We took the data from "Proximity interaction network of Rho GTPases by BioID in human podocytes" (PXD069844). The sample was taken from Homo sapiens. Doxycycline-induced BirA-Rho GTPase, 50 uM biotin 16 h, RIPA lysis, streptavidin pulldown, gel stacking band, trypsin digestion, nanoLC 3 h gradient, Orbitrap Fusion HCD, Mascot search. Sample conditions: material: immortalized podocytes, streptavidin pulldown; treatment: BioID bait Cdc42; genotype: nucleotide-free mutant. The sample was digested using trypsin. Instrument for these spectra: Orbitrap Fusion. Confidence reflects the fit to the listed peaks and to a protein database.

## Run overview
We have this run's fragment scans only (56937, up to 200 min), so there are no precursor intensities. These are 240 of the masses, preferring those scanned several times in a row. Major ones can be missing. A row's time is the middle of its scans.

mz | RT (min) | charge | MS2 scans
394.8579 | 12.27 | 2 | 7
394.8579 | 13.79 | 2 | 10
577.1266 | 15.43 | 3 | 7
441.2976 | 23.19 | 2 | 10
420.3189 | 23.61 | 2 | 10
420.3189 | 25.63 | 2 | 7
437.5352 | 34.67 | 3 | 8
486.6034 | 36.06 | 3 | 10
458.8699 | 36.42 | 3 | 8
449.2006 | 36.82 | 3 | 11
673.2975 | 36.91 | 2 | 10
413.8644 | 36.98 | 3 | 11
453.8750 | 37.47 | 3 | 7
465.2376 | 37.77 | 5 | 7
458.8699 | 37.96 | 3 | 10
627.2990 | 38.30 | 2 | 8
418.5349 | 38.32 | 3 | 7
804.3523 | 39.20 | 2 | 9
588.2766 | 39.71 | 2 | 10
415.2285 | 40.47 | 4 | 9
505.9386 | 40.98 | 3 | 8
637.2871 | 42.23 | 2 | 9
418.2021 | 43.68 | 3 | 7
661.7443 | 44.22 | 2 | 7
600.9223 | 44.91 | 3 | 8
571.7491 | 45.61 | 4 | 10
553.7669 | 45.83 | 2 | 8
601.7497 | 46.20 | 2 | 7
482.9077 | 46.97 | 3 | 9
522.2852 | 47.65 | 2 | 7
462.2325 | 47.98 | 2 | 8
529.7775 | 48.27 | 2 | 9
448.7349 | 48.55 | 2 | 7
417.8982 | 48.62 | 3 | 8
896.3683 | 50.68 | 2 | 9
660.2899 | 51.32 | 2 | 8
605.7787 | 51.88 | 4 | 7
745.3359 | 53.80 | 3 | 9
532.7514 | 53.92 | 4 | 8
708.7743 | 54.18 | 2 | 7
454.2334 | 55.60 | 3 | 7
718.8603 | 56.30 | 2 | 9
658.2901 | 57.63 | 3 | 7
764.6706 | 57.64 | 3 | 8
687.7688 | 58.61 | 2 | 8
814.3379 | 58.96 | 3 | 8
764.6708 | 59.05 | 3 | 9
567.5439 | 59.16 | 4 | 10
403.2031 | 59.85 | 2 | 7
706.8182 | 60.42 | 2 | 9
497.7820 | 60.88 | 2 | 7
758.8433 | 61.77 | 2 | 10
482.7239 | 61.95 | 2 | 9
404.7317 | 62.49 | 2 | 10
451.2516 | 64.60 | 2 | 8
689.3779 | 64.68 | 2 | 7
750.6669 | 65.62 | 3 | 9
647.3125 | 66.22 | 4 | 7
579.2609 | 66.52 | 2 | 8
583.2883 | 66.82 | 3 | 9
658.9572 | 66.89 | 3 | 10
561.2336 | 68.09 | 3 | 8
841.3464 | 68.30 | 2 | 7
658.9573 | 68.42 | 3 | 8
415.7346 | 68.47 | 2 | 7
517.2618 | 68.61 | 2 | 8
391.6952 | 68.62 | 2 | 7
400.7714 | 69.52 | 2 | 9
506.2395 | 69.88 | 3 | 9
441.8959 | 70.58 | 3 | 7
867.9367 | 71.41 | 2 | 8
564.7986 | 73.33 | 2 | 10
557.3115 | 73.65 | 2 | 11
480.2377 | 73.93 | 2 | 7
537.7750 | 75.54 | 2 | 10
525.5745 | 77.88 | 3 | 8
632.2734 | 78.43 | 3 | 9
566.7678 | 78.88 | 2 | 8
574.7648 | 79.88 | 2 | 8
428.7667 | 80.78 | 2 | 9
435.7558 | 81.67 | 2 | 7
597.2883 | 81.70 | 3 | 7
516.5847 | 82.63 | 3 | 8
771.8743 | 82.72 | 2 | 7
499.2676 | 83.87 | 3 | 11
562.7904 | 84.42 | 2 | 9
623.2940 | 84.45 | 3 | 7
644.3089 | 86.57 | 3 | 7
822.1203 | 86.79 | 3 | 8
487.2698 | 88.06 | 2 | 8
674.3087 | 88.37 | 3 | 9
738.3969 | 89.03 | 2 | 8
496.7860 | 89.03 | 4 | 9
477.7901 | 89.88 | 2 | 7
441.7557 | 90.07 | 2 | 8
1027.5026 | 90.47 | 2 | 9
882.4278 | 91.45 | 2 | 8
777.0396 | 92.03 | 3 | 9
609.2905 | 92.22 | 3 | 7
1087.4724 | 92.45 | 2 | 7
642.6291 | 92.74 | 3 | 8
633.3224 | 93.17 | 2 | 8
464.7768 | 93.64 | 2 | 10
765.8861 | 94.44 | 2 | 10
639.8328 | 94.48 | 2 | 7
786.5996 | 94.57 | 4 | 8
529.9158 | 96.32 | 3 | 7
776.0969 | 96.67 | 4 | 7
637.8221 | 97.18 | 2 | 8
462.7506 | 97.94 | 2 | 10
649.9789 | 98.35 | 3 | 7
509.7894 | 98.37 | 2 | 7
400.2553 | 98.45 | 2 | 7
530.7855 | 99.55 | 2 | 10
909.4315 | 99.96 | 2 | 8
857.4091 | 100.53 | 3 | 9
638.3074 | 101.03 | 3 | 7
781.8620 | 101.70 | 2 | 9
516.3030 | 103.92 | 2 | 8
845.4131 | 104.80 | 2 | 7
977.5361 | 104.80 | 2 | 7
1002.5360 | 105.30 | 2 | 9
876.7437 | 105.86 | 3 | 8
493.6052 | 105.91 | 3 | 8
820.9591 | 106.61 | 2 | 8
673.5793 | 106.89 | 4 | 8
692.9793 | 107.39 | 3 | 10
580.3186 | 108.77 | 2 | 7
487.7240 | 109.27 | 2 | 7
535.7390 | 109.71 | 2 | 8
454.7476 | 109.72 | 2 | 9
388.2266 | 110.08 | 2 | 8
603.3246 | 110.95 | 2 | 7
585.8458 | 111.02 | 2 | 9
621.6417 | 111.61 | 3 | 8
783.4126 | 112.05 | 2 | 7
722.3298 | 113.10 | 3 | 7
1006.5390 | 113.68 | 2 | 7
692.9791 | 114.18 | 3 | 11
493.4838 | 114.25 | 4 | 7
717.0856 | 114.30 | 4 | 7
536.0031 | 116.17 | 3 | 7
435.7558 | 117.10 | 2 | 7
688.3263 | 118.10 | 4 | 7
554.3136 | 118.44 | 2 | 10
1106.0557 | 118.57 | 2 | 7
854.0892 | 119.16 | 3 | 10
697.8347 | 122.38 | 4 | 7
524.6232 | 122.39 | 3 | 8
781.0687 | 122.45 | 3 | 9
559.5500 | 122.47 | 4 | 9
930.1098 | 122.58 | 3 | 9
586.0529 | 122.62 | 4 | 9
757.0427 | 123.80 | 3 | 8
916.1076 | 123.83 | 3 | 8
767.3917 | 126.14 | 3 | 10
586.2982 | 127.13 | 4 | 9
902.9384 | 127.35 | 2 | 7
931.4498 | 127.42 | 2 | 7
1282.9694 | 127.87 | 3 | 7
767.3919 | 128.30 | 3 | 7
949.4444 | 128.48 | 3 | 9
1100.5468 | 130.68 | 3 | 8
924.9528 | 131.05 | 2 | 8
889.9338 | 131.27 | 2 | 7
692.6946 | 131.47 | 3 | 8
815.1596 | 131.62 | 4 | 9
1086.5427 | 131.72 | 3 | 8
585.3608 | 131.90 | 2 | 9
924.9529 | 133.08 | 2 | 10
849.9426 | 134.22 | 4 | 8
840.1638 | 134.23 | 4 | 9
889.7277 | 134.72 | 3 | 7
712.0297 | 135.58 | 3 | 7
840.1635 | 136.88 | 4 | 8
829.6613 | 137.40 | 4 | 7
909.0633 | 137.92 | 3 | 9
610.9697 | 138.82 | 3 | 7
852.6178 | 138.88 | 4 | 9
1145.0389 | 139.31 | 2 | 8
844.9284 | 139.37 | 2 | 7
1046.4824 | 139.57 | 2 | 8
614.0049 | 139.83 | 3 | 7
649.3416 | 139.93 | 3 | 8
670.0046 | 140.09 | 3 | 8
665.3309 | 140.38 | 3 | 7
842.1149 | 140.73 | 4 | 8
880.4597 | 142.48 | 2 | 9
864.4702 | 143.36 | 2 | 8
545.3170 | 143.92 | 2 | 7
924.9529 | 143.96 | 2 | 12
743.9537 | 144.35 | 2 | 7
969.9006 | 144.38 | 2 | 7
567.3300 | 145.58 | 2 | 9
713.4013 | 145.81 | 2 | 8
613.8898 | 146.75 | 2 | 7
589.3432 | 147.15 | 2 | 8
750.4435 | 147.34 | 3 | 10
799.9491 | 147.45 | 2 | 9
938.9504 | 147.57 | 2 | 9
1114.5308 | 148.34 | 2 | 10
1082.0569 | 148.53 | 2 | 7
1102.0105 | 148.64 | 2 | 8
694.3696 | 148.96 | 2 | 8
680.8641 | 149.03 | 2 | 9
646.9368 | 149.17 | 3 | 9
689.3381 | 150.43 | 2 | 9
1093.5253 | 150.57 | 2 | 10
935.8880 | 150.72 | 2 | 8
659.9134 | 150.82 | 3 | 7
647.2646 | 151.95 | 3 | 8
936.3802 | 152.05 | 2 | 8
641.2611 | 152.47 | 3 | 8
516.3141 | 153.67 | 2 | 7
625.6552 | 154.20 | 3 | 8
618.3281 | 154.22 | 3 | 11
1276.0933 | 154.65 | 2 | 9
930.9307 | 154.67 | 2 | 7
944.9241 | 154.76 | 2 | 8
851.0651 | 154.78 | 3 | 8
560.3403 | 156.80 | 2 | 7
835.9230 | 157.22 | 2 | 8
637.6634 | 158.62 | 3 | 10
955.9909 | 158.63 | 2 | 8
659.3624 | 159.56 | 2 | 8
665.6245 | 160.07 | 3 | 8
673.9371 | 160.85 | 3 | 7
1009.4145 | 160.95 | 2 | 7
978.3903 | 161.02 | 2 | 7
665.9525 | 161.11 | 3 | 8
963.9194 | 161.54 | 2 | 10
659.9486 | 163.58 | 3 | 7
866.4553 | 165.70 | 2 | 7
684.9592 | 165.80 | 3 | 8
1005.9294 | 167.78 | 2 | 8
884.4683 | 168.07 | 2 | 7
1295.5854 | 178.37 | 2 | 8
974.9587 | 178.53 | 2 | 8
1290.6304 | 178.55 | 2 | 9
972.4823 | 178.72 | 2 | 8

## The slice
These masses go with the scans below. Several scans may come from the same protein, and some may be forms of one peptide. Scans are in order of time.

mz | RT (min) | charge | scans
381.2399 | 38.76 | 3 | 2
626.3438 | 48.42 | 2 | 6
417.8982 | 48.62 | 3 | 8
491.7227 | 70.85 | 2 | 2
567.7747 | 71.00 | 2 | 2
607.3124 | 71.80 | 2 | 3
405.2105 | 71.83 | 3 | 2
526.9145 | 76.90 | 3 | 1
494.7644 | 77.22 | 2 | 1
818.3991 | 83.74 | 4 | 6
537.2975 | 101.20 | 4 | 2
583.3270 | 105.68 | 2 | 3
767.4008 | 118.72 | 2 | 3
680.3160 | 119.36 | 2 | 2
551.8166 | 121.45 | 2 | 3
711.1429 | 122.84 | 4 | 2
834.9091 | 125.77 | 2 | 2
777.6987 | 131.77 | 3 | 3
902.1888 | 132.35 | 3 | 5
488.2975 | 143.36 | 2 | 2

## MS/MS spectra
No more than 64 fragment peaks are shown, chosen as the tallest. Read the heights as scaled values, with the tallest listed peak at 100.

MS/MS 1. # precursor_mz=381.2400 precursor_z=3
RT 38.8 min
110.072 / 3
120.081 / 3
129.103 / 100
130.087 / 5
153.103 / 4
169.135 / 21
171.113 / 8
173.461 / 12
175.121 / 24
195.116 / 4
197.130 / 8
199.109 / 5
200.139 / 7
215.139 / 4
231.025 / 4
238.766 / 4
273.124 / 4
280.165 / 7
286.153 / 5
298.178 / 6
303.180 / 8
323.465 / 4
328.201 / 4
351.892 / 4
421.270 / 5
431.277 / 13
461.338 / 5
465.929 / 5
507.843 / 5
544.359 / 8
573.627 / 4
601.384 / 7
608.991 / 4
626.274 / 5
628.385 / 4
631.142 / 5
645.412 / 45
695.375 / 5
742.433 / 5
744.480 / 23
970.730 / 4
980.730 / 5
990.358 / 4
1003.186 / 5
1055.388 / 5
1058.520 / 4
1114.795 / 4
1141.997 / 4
Possible identities:
- AKTPVTLKQR - 0.98
Protein: Lamina-associated polypeptide 2, isoforms beta/gamma (TMPO, P42167)
Peak annotations: y_1 = 175.121 | y_2 = 303.180 | y_3 = 431.277 | y_4 = 544.359 | y_5 = 645.412 | y_6 = 744.480 | y_7++ = 421.270 | b_2 = 200.139 | y_2-NH3 = 286.153 | y_5-NH3 = 628.385 | internal TPV = 298.178

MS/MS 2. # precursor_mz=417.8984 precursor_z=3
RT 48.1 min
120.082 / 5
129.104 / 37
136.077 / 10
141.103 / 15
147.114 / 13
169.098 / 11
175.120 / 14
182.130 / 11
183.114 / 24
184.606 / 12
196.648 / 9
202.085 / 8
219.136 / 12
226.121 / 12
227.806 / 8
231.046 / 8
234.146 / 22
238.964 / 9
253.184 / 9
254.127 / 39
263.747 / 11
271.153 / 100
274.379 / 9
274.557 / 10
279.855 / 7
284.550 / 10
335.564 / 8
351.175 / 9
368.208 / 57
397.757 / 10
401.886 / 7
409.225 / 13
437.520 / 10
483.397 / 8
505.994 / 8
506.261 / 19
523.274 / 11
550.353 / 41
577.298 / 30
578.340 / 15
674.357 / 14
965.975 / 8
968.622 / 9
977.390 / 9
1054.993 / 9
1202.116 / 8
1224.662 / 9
Possible identities:
- NRPPLPAGTNSK - 0.99
Protein: Lamina-associated polypeptide 2, isoforms beta/gamma (TMPO, P42167)
Peak annotations: y_1 = 147.114 | y_2 = 234.146 | y_5 = 506.261 | y_6 = 577.298 | y_7 = 674.357 | b_2 = 271.153 | b_2++ = 136.077 | b_3 = 368.208 | b_3++ = 184.606 | b_5 = 578.340 | y_1-H2O = 129.104 | b_2-NH3 = 254.127 | b_3-NH3 = 351.175 | a_5 = 550.353 | internal PA-CO = 141.103 | internal PA = 169.098 | internal NS = 202.085 | internal PAG = 226.121

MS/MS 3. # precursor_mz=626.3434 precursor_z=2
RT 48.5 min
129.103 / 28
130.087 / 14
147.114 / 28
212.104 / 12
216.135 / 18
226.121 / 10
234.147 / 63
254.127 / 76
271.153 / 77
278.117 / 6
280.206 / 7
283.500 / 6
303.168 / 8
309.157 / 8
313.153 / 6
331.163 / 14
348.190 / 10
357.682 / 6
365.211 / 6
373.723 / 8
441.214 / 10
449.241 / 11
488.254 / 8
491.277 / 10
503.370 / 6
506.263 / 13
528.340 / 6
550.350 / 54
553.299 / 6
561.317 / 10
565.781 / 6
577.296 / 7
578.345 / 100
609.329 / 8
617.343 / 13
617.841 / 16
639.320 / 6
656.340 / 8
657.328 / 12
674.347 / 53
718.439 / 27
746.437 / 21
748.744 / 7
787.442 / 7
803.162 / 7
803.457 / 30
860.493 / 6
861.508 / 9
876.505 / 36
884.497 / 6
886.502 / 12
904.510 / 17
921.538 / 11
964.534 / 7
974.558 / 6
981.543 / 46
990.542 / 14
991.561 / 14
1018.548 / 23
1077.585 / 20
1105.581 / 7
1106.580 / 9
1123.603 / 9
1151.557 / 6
Same neutral mass as scan 2, at another charge and at about the same time. Shared peaks include that scan's b_2, b_5, y_1, y_2, y_5, y_6 and y_7.
Possible identities:
- NRPPLPAGTNSK - 0.99
Protein: Lamina-associated polypeptide 2, isoforms beta/gamma (TMPO, P42167)
Peak annotations: y_1 = 147.114 | y_2 = 234.147 | y_3 = 348.190 | y_4 = 449.241 | y_5 = 506.263 | y_6 = 577.296 | y_7 = 674.347 | y_8 = 787.442 | y_9 = 884.497 | y_10 = 981.543 | y_10++ = 491.277 | b_2 = 271.153 | b_5 = 578.345 | b_7 = 746.437 | b_7++ = 373.723 | b_8 = 803.457 | b_9 = 904.510 | b_10 = 1018.548 | b_11 = 1105.581 | b_11++ = 553.299 | y_1-H2O = 129.103 | y_1-NH3 = 130.087 | y_2-H2O = 216.135 | y_3-NH3 = 331.163 | y_5-H2O = 488.254 | y_7-H2O = 656.340 | y_7-NH3 = 657.328 | y_10-NH3 = 964.534 | b_2-NH3 = 254.127 | b_5-NH3 = 561.317 | b_7-NH3++ = 365.211 | b_9-H2O = 886.502 | a_5 = 550.350 | a_7 = 718.439 | a_11 = 1077.585 | parent-H2O++ = 617.343 | parent-NH3++ = 617.841 | internal PAG = 226.121 | internal PAGTN = 441.214 | b_11 iso1 = 1106.580

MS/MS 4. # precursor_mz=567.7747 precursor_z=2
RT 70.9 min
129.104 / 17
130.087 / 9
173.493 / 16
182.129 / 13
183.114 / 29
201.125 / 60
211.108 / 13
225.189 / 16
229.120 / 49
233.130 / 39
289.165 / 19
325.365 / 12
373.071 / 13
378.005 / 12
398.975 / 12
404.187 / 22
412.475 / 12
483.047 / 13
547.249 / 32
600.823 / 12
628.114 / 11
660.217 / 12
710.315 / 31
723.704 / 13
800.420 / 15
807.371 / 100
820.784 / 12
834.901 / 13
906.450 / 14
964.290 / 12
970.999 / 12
Possible identities:
- EVVPYEENR - 0.99
Protein: Tyrosine-protein phosphatase non-receptor type 14 (PTPN14, Q15678)
Peak annotations: y_2 = 289.165 | y_4 = 547.249 | y_5 = 710.315 | y_6 = 807.371 | y_6++ = 404.187 | b_2 = 229.120 | b_2-H2O = 211.108 | a_2 = 201.125

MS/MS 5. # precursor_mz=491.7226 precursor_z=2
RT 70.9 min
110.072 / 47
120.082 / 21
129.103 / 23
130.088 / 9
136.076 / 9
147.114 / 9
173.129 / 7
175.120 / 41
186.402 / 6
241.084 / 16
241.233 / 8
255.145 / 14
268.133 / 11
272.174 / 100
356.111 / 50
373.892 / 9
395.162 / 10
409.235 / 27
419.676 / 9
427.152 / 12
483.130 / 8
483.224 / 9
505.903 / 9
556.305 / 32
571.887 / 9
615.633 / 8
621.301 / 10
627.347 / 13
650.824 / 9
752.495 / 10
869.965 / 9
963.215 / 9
Possible identities:
- [Gln->pyro-Glu]-QEDAFHPR - 0.99
Protein: Partitioning defective 3 homolog (PARD3, Q8TEW0)
Peak annotations: y_1 = 175.120 | y_2 = 272.174 | y_3 = 409.235 | y_4 = 556.305 | y_5 = 627.347 | b_2 = 241.084 | b_3 = 356.111 | b_4 = 427.152 | y_2-NH3 = 255.145 | imm. H = 110.072 | imm. F = 120.082

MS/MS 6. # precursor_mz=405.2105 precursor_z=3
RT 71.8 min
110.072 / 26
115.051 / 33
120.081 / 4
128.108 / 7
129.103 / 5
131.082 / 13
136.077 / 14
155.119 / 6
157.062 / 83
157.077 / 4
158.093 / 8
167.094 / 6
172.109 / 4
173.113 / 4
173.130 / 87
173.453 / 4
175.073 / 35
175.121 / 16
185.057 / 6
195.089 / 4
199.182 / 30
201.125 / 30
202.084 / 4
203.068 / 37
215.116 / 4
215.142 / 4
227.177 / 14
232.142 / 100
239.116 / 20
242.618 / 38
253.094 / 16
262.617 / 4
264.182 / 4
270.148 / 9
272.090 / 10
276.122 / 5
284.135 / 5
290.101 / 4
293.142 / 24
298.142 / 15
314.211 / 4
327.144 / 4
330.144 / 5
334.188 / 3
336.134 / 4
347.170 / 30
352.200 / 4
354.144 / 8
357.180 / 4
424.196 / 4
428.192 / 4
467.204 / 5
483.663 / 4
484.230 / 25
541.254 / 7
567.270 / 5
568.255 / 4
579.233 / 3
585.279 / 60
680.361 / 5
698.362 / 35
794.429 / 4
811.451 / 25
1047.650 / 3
Possible identities:
- SDSILLTHDGR - 0.99
Protein: Serine/threonine-protein kinase PAK 4 (PAK4, O96013)
Peak annotations: y_1 = 175.121 | y_2 = 232.142 | y_3 = 347.170 | y_4 = 484.230 | y_4++ = 242.618 | y_5 = 585.279 | y_5++ = 293.142 | y_6 = 698.362 | y_7 = 811.451 | b_2 = 203.068 | b_3 = 290.101 | y_1-NH3 = 158.093 | y_2-NH3 = 215.116 | y_3-NH3 = 330.144 | y_4-NH3 = 467.204 | y_5-H2O = 567.270 | y_5-NH3 = 568.255 | y_5-H2O++ = 284.135 | y_7-NH3 = 794.429 | b_2-H2O = 185.057 | b_3-H2O = 272.090 | a_2 = 175.073 | internal SI-CO = 173.130 | internal IL-CO = 199.182 | internal SI = 201.125 | internal LT = 215.142 | internal IL = 227.177 | internal TH = 239.116 | internal HD = 253.094 | internal SIL = 314.211 | internal LTH-H2O = 334.188 | internal THD-H2O = 336.134 | internal LTH = 352.200 | internal THD = 354.144 | imm. H = 110.072

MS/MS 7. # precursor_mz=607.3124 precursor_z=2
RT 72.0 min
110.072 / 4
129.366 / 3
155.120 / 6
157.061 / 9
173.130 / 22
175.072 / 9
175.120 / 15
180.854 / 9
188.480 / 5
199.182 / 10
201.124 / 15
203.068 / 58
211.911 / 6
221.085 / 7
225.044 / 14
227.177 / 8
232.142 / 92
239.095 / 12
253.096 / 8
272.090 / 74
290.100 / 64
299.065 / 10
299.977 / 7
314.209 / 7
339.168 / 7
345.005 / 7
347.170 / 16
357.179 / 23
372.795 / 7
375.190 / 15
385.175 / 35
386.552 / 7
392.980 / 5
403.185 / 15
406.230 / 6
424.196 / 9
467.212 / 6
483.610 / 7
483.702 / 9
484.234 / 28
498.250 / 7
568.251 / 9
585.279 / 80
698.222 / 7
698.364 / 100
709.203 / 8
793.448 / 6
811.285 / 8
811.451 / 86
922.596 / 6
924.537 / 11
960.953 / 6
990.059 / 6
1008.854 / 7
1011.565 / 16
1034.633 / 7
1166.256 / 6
Same neutral mass as scan 6, in a different charge state and at about the same time. The peaks in common include that scan's b_3, y_1, y_2, y_3, y_4, y_5, y_6 and y_7.
Possible identities:
- SDSILLTHDGR - 0.99
Protein: Serine/threonine-protein kinase PAK 4 (PAK4, O96013)
Peak annotations: y_1 = 175.120 | y_2 = 232.142 | y_3 = 347.170 | y_4 = 484.234 | y_5 = 585.279 | y_6 = 698.364 | y_7 = 811.451 | y_7++ = 406.230 | y_8 = 924.537 | y_9 = 1011.565 | b_2 = 203.068 | b_3 = 290.100 | b_4 = 403.185 | y_5-NH3 = 568.251 | b_3-H2O = 272.090 | b_4-H2O = 385.175 | a_2 = 175.072 | a_4 = 375.190 | internal SI-CO = 173.130 | internal IL-CO = 199.182 | internal SI = 201.124 | internal IL = 227.177 | internal HD = 253.096 | internal SIL = 314.209 | imm. H = 110.072

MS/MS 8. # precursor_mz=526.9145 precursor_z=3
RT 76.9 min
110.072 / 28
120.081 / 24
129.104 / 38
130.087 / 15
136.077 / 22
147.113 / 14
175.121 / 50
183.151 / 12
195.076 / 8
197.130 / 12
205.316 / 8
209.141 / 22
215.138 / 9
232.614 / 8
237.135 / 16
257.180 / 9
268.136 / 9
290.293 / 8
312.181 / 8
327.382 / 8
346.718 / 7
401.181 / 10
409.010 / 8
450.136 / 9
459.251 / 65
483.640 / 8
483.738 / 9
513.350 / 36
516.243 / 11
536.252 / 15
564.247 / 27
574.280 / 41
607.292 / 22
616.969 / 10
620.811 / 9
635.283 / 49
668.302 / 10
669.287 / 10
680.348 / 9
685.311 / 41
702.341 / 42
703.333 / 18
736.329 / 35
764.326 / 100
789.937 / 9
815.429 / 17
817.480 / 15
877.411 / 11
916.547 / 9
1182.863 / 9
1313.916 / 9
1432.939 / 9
Possible identities:
- ERDYAEIQDFHR - 0.99
Protein: Partitioning defective 3 homolog (PARD3, Q8TEW0)
Peak annotations: y_1 = 175.121 | y_2 = 312.181 | y_3 = 459.251 | y_4 = 574.280 | y_5 = 702.341 | y_6 = 815.429 | b_3 = 401.181 | b_4 = 564.247 | b_5 = 635.283 | b_6 = 764.326 | b_7 = 877.411 | y_5-NH3 = 685.311 | a_4 = 536.252 | a_5 = 607.292 | a_6 = 736.329 | imm. H = 110.072 | imm. F = 120.081 | imm. Y = 136.077

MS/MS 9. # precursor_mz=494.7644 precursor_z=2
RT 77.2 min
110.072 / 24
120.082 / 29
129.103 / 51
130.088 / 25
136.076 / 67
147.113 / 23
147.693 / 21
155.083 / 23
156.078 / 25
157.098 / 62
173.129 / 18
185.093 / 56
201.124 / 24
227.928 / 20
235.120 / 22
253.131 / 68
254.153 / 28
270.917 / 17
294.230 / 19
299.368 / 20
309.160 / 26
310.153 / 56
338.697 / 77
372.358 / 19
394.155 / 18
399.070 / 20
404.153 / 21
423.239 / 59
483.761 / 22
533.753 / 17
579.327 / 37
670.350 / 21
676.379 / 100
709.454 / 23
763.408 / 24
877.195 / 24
Possible identities:
- GAPSPGVLGPH - 0.99
Protein: Serine/threonine-protein kinase PAK 4 (PAK4, O96013)
Peak annotations: y_1 = 156.078 | y_2 = 253.131 | y_3 = 310.153 | y_4 = 423.239 | y_6 = 579.327 | y_7 = 676.379 | y_7++ = 338.697 | y_8 = 763.408 | y_2-H2O = 235.120 | internal PGV = 254.153 | imm. H = 110.072

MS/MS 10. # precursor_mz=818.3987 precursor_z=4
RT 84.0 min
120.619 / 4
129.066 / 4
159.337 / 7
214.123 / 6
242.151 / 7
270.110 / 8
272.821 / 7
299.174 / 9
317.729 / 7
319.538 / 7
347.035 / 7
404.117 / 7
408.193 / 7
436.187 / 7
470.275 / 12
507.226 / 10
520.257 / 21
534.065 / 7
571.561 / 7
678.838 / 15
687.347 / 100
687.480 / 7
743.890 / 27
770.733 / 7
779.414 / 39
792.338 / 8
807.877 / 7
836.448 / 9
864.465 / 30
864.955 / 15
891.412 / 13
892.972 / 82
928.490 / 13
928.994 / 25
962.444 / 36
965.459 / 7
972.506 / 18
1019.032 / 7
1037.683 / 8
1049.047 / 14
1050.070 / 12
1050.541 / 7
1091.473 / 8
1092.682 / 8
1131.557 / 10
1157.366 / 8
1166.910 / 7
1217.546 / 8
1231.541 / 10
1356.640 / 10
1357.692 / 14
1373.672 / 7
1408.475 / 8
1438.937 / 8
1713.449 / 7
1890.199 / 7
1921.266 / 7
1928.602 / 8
Possible identities:
- GAQGEPHDVAPN[Deamidated]GPSAGGLAIPQSSSSSSRPPTR - 0.40
Protein: Serine/threonine-protein kinase PAK 4 (PAK4, O96013), if the peptide is right
Peak annotations: y_4 = 470.275 | y_13 = 1373.672 | y_13++ = 687.347 | y_14++ = 743.890 | y_15++ = 779.414 | y_17++ = 864.465 | y_18++ = 892.972 | y_19++ = 928.490 | y_22++ = 1049.047 | b_2 = 129.066 | b_8 = 792.338 | b_9 = 891.412 | b_10 = 962.444 | b_13 = 1231.541 | y_11-NH3 = 1131.557 | y_13-NH3 = 1356.640 | y_13-NH3++ = 678.838 | y_28-NH3++ = 1357.692 | internal GLA = 242.151 | internal PN[Deamidated]G = 270.110 | internal AGGL = 299.174 | internal PHDVA = 520.257 | y_19++ iso1 = 928.994

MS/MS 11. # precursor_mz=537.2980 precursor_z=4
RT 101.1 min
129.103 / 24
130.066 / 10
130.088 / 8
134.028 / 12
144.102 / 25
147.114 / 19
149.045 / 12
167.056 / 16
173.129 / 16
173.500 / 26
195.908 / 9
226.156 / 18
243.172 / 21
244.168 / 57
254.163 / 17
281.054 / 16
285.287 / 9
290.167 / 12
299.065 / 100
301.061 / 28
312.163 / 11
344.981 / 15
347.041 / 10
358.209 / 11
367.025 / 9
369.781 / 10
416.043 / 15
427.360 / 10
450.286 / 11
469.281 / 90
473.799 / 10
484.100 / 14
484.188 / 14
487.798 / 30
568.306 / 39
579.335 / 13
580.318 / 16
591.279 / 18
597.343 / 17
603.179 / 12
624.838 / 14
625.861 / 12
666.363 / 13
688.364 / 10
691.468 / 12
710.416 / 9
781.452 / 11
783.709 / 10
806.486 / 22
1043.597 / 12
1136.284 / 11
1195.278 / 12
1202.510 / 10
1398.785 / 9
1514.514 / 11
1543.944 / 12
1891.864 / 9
Possible identities:
- RPKPLVDPAC[Carboxymethyl]ITSIQPGAPK - 0.99
Protein: Serine/threonine-protein kinase PAK 4 (PAK4, O96013)
Peak annotations: y_1 = 147.114 | y_2 = 244.168 | y_5 = 469.281 | y_6 = 597.343 | y_7 = 710.416 | b_2 = 254.163 | b_6 = 691.468 | b_7 = 806.486 | b_9++ = 487.798 | b_10++ = 568.306 | y_1-H2O = 129.103 | y_1-NH3 = 130.088 | y_2-H2O = 226.156 | y_6-NH3 = 580.318 | b_12-H2O++ = 666.363

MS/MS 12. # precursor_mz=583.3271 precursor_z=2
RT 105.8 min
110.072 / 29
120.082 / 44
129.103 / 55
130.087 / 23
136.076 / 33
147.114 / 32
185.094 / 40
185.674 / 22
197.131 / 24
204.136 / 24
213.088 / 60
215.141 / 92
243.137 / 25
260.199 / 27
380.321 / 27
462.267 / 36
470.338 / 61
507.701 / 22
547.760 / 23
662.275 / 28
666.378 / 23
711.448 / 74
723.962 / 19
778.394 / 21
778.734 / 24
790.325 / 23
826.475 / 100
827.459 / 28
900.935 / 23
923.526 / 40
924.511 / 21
Possible identities:
- ELPDGPSPLLK - 0.99
Protein: Cdc42 effector protein 2 (CDC42EP2, O14613)
Peak annotations: y_1 = 147.114 | y_2 = 260.199 | y_4 = 470.338 | y_7 = 711.448 | y_8 = 826.475 | y_9 = 923.526 | y_9++ = 462.267 | b_2 = 243.137 | y_1-H2O = 129.103 | y_1-NH3 = 130.087 | a_2 = 215.141 | internal PS = 185.094 | internal PD = 213.088

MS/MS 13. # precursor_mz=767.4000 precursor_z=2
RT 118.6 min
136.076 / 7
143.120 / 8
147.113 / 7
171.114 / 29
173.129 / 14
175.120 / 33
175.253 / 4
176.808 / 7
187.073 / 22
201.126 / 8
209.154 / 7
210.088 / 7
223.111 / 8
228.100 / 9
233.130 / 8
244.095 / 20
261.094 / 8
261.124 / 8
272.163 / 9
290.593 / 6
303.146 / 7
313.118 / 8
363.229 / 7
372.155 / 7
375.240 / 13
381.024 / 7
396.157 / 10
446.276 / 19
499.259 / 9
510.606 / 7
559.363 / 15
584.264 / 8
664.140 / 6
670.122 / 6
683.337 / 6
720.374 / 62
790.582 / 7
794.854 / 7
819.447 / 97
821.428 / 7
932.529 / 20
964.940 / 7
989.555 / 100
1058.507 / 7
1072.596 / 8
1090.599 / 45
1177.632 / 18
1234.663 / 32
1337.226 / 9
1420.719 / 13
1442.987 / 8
Possible identities:
- IGEGSTGIVC[Carboxymethyl]IATVR - 0.99
Protein: Serine/threonine-protein kinase PAK 4 (PAK4, O96013)
Peak annotations: y_1 = 175.120 | y_3 = 375.240 | y_4 = 446.276 | y_5 = 559.363 | y_6 = 720.374 | y_7 = 819.447 | y_8 = 932.529 | y_9 = 989.555 | y_10 = 1090.599 | y_11 = 1177.632 | y_12 = 1234.663 | y_14 = 1420.719 | b_2 = 171.114 | y_10-H2O = 1072.596 | b_7-H2O = 584.264 | a_2 = 143.120 | a_3 = 272.163 | internal TV-CO = 173.129 | internal GE = 187.073 | internal TV = 201.126 | internal GEG = 244.095 | internal VC[Carboxymethyl] = 261.094

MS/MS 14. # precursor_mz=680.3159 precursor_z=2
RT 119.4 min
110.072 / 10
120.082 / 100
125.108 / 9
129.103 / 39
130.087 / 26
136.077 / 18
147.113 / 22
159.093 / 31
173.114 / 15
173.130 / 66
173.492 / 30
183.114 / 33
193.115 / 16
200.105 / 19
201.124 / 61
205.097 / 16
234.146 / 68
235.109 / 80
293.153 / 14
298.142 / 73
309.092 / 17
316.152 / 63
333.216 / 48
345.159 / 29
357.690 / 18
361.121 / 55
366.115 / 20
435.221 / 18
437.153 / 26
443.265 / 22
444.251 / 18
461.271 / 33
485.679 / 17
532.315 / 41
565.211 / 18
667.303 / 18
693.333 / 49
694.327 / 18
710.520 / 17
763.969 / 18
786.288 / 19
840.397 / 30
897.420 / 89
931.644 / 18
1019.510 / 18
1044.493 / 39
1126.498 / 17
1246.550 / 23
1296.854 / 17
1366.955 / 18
Possible identities:
- LSDFGFC[Carboxymethyl]AQVSK - 0.99
Protein: Serine/threonine-protein kinase PAK 4 (PAK4, O96013) (or a close relative)
Peak annotations: y_1 = 147.113 | y_2 = 234.146 | y_3 = 333.216 | y_4 = 461.271 | y_5 = 532.315 | y_6 = 693.333 | y_7 = 840.397 | y_8 = 897.420 | y_9 = 1044.493 | y_11 = 1246.550 | b_2 = 201.124 | b_3 = 316.152 | b_6 = 667.303 | b_10 = 1126.498 | y_1-H2O = 129.103 | y_1-NH3 = 130.087 | y_4-H2O = 443.265 | y_4-NH3 = 444.251 | b_2-H2O = 183.114 | b_3-H2O = 298.142 | a_2 = 173.130 | internal AQ = 200.105 | internal FG = 205.097 | internal FC[Carboxymethyl] = 309.092 | internal C[Carboxymethyl]AQ = 361.121 | internal GFC[Carboxymethyl] = 366.115 | internal GFC[Carboxymethyl]A = 437.153 | imm. F = 120.082

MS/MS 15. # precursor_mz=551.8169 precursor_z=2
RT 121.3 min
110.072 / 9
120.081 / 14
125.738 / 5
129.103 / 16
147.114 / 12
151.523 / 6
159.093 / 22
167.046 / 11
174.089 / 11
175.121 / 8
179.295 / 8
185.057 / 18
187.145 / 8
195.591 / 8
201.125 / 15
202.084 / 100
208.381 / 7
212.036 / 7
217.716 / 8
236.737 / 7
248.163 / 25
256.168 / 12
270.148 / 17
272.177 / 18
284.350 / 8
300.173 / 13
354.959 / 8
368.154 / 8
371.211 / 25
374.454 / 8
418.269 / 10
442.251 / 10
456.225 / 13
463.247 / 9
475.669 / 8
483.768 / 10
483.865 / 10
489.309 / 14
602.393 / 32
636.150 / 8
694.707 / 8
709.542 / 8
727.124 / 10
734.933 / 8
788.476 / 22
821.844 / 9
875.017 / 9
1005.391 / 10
Possible identities:
- SNIWLAAVTK - 0.99
Protein: AP-2 complex subunit mu (AP2M1, Q96CW1)
Peak annotations: y_1 = 147.114 | y_2 = 248.163 | y_4 = 418.269 | y_5 = 489.309 | y_6 = 602.393 | y_7 = 788.476 | b_2 = 202.084 | y_1-H2O = 129.103 | b_2-NH3 = 185.057 | a_2 = 174.089 | internal VT = 201.125 | internal LAA = 256.168 | internal IW-CO = 272.177 | internal IW = 300.173 | internal WLA = 371.211 | internal WLAA = 442.251 | imm. W = 159.093

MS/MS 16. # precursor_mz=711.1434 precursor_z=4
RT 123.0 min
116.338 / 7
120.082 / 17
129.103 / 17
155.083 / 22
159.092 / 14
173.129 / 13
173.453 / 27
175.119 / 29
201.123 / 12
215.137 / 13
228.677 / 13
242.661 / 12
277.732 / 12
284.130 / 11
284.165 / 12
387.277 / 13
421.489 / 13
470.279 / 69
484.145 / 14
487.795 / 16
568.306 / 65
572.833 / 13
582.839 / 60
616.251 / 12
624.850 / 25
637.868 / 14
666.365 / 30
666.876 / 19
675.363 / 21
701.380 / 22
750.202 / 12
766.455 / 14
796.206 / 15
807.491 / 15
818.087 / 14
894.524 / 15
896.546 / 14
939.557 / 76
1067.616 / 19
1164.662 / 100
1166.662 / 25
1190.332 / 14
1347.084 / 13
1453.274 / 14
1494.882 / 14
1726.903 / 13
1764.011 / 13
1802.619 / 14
Possible identities:
- RPKPLVDPAC[Carboxymethyl]ITSIQPGAPK[Biotin]TIVR - 0.40
Protein: Serine/threonine-protein kinase PAK 4 (PAK4, O96013), if the peptide is right
Peak annotations: y_1 = 175.119 | y_3 = 387.277 | y_6 = 939.557 | y_6++ = 470.279 | y_8 = 1067.616 | y_9 = 1164.662 | y_9++ = 582.839 | b_9++ = 487.795 | b_10++ = 568.306 | b_11++ = 624.850 | b_12++ = 675.363 | y_10-H2O++ = 637.868 | b_12-H2O++ = 666.365 | internal PG = 155.083

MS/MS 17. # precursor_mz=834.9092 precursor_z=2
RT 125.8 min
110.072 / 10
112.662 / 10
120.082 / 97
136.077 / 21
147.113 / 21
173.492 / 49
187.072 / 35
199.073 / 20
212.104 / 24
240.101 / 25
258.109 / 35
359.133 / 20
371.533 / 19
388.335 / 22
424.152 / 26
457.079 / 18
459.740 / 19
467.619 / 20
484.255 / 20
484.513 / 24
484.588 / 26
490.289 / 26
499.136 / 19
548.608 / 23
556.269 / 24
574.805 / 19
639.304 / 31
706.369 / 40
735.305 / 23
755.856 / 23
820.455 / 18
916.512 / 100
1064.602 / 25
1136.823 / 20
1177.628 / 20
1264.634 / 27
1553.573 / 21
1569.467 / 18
Possible identities:
- EGAFSNFPISEETIK - 0.99
Protein: Nucleolar RNA helicase 2 (DDX21, Q9NR30) (or a close relative)
Peak annotations: y_1 = 147.113 | y_4 = 490.289 | y_6 = 706.369 | y_8 = 916.512 | y_10 = 1177.628 | y_11 = 1264.634 | b_2 = 187.072 | b_3 = 258.109 | b_3-H2O = 240.101 | b_7-H2O = 735.305 | imm. F = 120.082

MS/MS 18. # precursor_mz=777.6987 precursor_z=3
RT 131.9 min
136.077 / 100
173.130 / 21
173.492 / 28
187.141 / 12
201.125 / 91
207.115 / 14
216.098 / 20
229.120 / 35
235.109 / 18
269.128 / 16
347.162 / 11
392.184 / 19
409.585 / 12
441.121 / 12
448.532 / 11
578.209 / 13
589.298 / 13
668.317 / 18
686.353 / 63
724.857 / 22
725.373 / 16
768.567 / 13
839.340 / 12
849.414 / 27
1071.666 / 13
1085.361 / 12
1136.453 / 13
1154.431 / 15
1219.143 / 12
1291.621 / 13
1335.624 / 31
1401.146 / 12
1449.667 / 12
Possible identities: unknown

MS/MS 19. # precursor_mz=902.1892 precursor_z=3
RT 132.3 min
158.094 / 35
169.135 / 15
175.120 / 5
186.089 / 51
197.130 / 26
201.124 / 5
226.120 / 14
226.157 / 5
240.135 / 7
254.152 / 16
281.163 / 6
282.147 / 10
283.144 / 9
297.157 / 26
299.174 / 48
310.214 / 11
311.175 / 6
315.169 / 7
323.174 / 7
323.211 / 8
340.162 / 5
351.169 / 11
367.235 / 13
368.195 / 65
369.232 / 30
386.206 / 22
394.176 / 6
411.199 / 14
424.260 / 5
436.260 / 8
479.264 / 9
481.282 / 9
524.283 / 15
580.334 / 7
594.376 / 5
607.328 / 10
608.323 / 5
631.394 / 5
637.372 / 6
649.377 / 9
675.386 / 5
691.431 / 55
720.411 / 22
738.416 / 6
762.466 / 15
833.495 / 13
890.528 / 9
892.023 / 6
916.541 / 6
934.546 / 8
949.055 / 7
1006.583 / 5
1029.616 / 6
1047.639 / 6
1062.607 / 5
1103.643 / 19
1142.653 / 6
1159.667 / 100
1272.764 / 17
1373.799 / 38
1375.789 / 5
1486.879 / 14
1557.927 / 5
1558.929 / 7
Possible identities:
- NAISLPVIGGPQALTLPTAQAPPKPPR - 0.99
Protein: Cdc42 effector protein 2 (CDC42EP2, O14613)
Peak annotations: y_1 = 175.120 | y_3 = 369.232 | y_5 = 594.376 | y_6 = 691.431 | y_7 = 762.466 | y_8 = 890.528 | y_9++ = 481.282 | y_10 = 1062.607 | y_11 = 1159.667 | y_11++ = 580.334 | y_12 = 1272.764 | y_13 = 1373.799 | y_14 = 1486.879 | y_15 = 1557.927 | y_17++ = 892.023 | y_22++ = 1103.643 | b_2 = 186.089 | b_3 = 299.174 | b_4 = 386.206 | y_11-NH3 = 1142.653 | b_3-H2O = 281.163 | b_3-NH3 = 282.147 | b_4-H2O = 368.195 | a_2 = 158.094 | internal PV-CO = 169.135 | internal PV = 197.130 | internal IS = 201.124 | internal PQ = 226.120 | internal PK = 226.157 | internal GPQ = 283.144 | internal PQA = 297.157 | internal LPV = 310.214 | internal PPK = 323.211 | internal GGPQ = 340.162 | internal PVIG = 367.235 | internal PVIGG = 424.260 | y_15 iso1 = 1558.929

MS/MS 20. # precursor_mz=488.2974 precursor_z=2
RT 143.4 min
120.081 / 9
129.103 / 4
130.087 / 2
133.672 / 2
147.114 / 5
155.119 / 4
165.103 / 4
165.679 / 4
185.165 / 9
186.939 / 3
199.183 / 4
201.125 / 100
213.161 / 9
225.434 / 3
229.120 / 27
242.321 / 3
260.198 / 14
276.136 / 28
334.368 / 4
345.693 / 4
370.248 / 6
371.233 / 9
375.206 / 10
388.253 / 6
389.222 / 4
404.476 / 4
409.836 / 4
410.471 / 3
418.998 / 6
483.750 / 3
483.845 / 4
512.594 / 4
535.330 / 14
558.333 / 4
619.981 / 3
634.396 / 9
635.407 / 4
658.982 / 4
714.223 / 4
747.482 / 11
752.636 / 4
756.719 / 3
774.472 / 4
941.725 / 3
Possible identities:
- DILINFLK - 0.55
Protein: N-acetylneuraminate lyase (NPL, Q9BXD5), if the peptide is right
Peak annotations: y_1 = 147.114 | y_2 = 260.198 | y_5 = 634.396 | y_6 = 747.482 | b_2 = 229.120 | y_1-H2O = 129.103 | y_1-NH3 = 130.087 | a_2 = 201.125 | internal INF = 375.206 | imm. F = 120.081

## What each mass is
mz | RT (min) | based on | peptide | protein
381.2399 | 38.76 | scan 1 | AKTPVTLKQR | TMPO
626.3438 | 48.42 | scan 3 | NRPPLPAGTNSK | TMPO
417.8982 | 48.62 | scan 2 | NRPPLPAGTNSK | TMPO
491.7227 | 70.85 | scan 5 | [Gln->pyro-Glu]-QEDAFHPR | PARD3
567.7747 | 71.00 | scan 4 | EVVPYEENR | PTPN14
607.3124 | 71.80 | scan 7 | SDSILLTHDGR | PAK4
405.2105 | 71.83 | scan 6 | SDSILLTHDGR | PAK4
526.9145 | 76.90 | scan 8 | ERDYAEIQDFHR | PARD3
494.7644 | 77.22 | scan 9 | GAPSPGVLGPH | PAK4
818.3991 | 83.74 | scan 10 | GAQGEPHDVAPN[Deamidated]GPSAGGLAIPQSSSSSSRPPTR (only a guess) | PAK4, if the peptide is right
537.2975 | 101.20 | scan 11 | RPKPLVDPAC[Carboxymethyl]ITSIQPGAPK | PAK4
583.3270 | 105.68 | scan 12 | ELPDGPSPLLK | CDC42EP2
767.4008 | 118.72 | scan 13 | IGEGSTGIVC[Carboxymethyl]IATVR | PAK4
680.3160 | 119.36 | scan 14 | LSDFGFC[Carboxymethyl]AQVSK | PAK4 (or a close relative)
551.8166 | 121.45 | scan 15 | SNIWLAAVTK | AP2M1
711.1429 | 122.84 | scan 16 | RPKPLVDPAC[Carboxymethyl]ITSIQPGAPK[Biotin]TIVR (only a guess) | PAK4, if the peptide is right
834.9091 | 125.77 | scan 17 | EGAFSNFPISEETIK | DDX21 (or a close relative)
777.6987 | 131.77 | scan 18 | unlabelled | -
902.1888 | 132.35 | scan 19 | NAISLPVIGGPQALTLPTAQAPPKPPR | CDC42EP2
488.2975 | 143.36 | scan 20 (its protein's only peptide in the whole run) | DILINFLK (uncertain) | NPL, if the peptide is right (rests on one peptide)

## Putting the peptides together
- Scans 1, 2 and 3: 2 peptides of Lamina-associated polypeptide 2, isoforms beta/gamma (TMPO, P42167). These scans cover residues 49-60 and 206-215 of its 454 residues.
- Scans 5 and 8: 2 peptides of Partitioning defective 3 homolog (PARD3, Q8TEW0). These scans cover residues 547-554 and 1077-1088 of its 1356 residues.
- Scans 6, 7, 9, 11, 13 and 14: 5 peptides of Serine/threonine-protein kinase PAK 4 (PAK4, O96013). These scans cover residues 49-68, 255-265, 327-341, 443-453 and 456-467 of its 591 residues. 1 of the peptides could also come from a close relative. Scans 10 and 16 may belong here too.
- Scans 12 and 19: 2 peptides of Cdc42 effector protein 2 (CDC42EP2, O14613). These scans cover residues 95-132 of its 210 residues.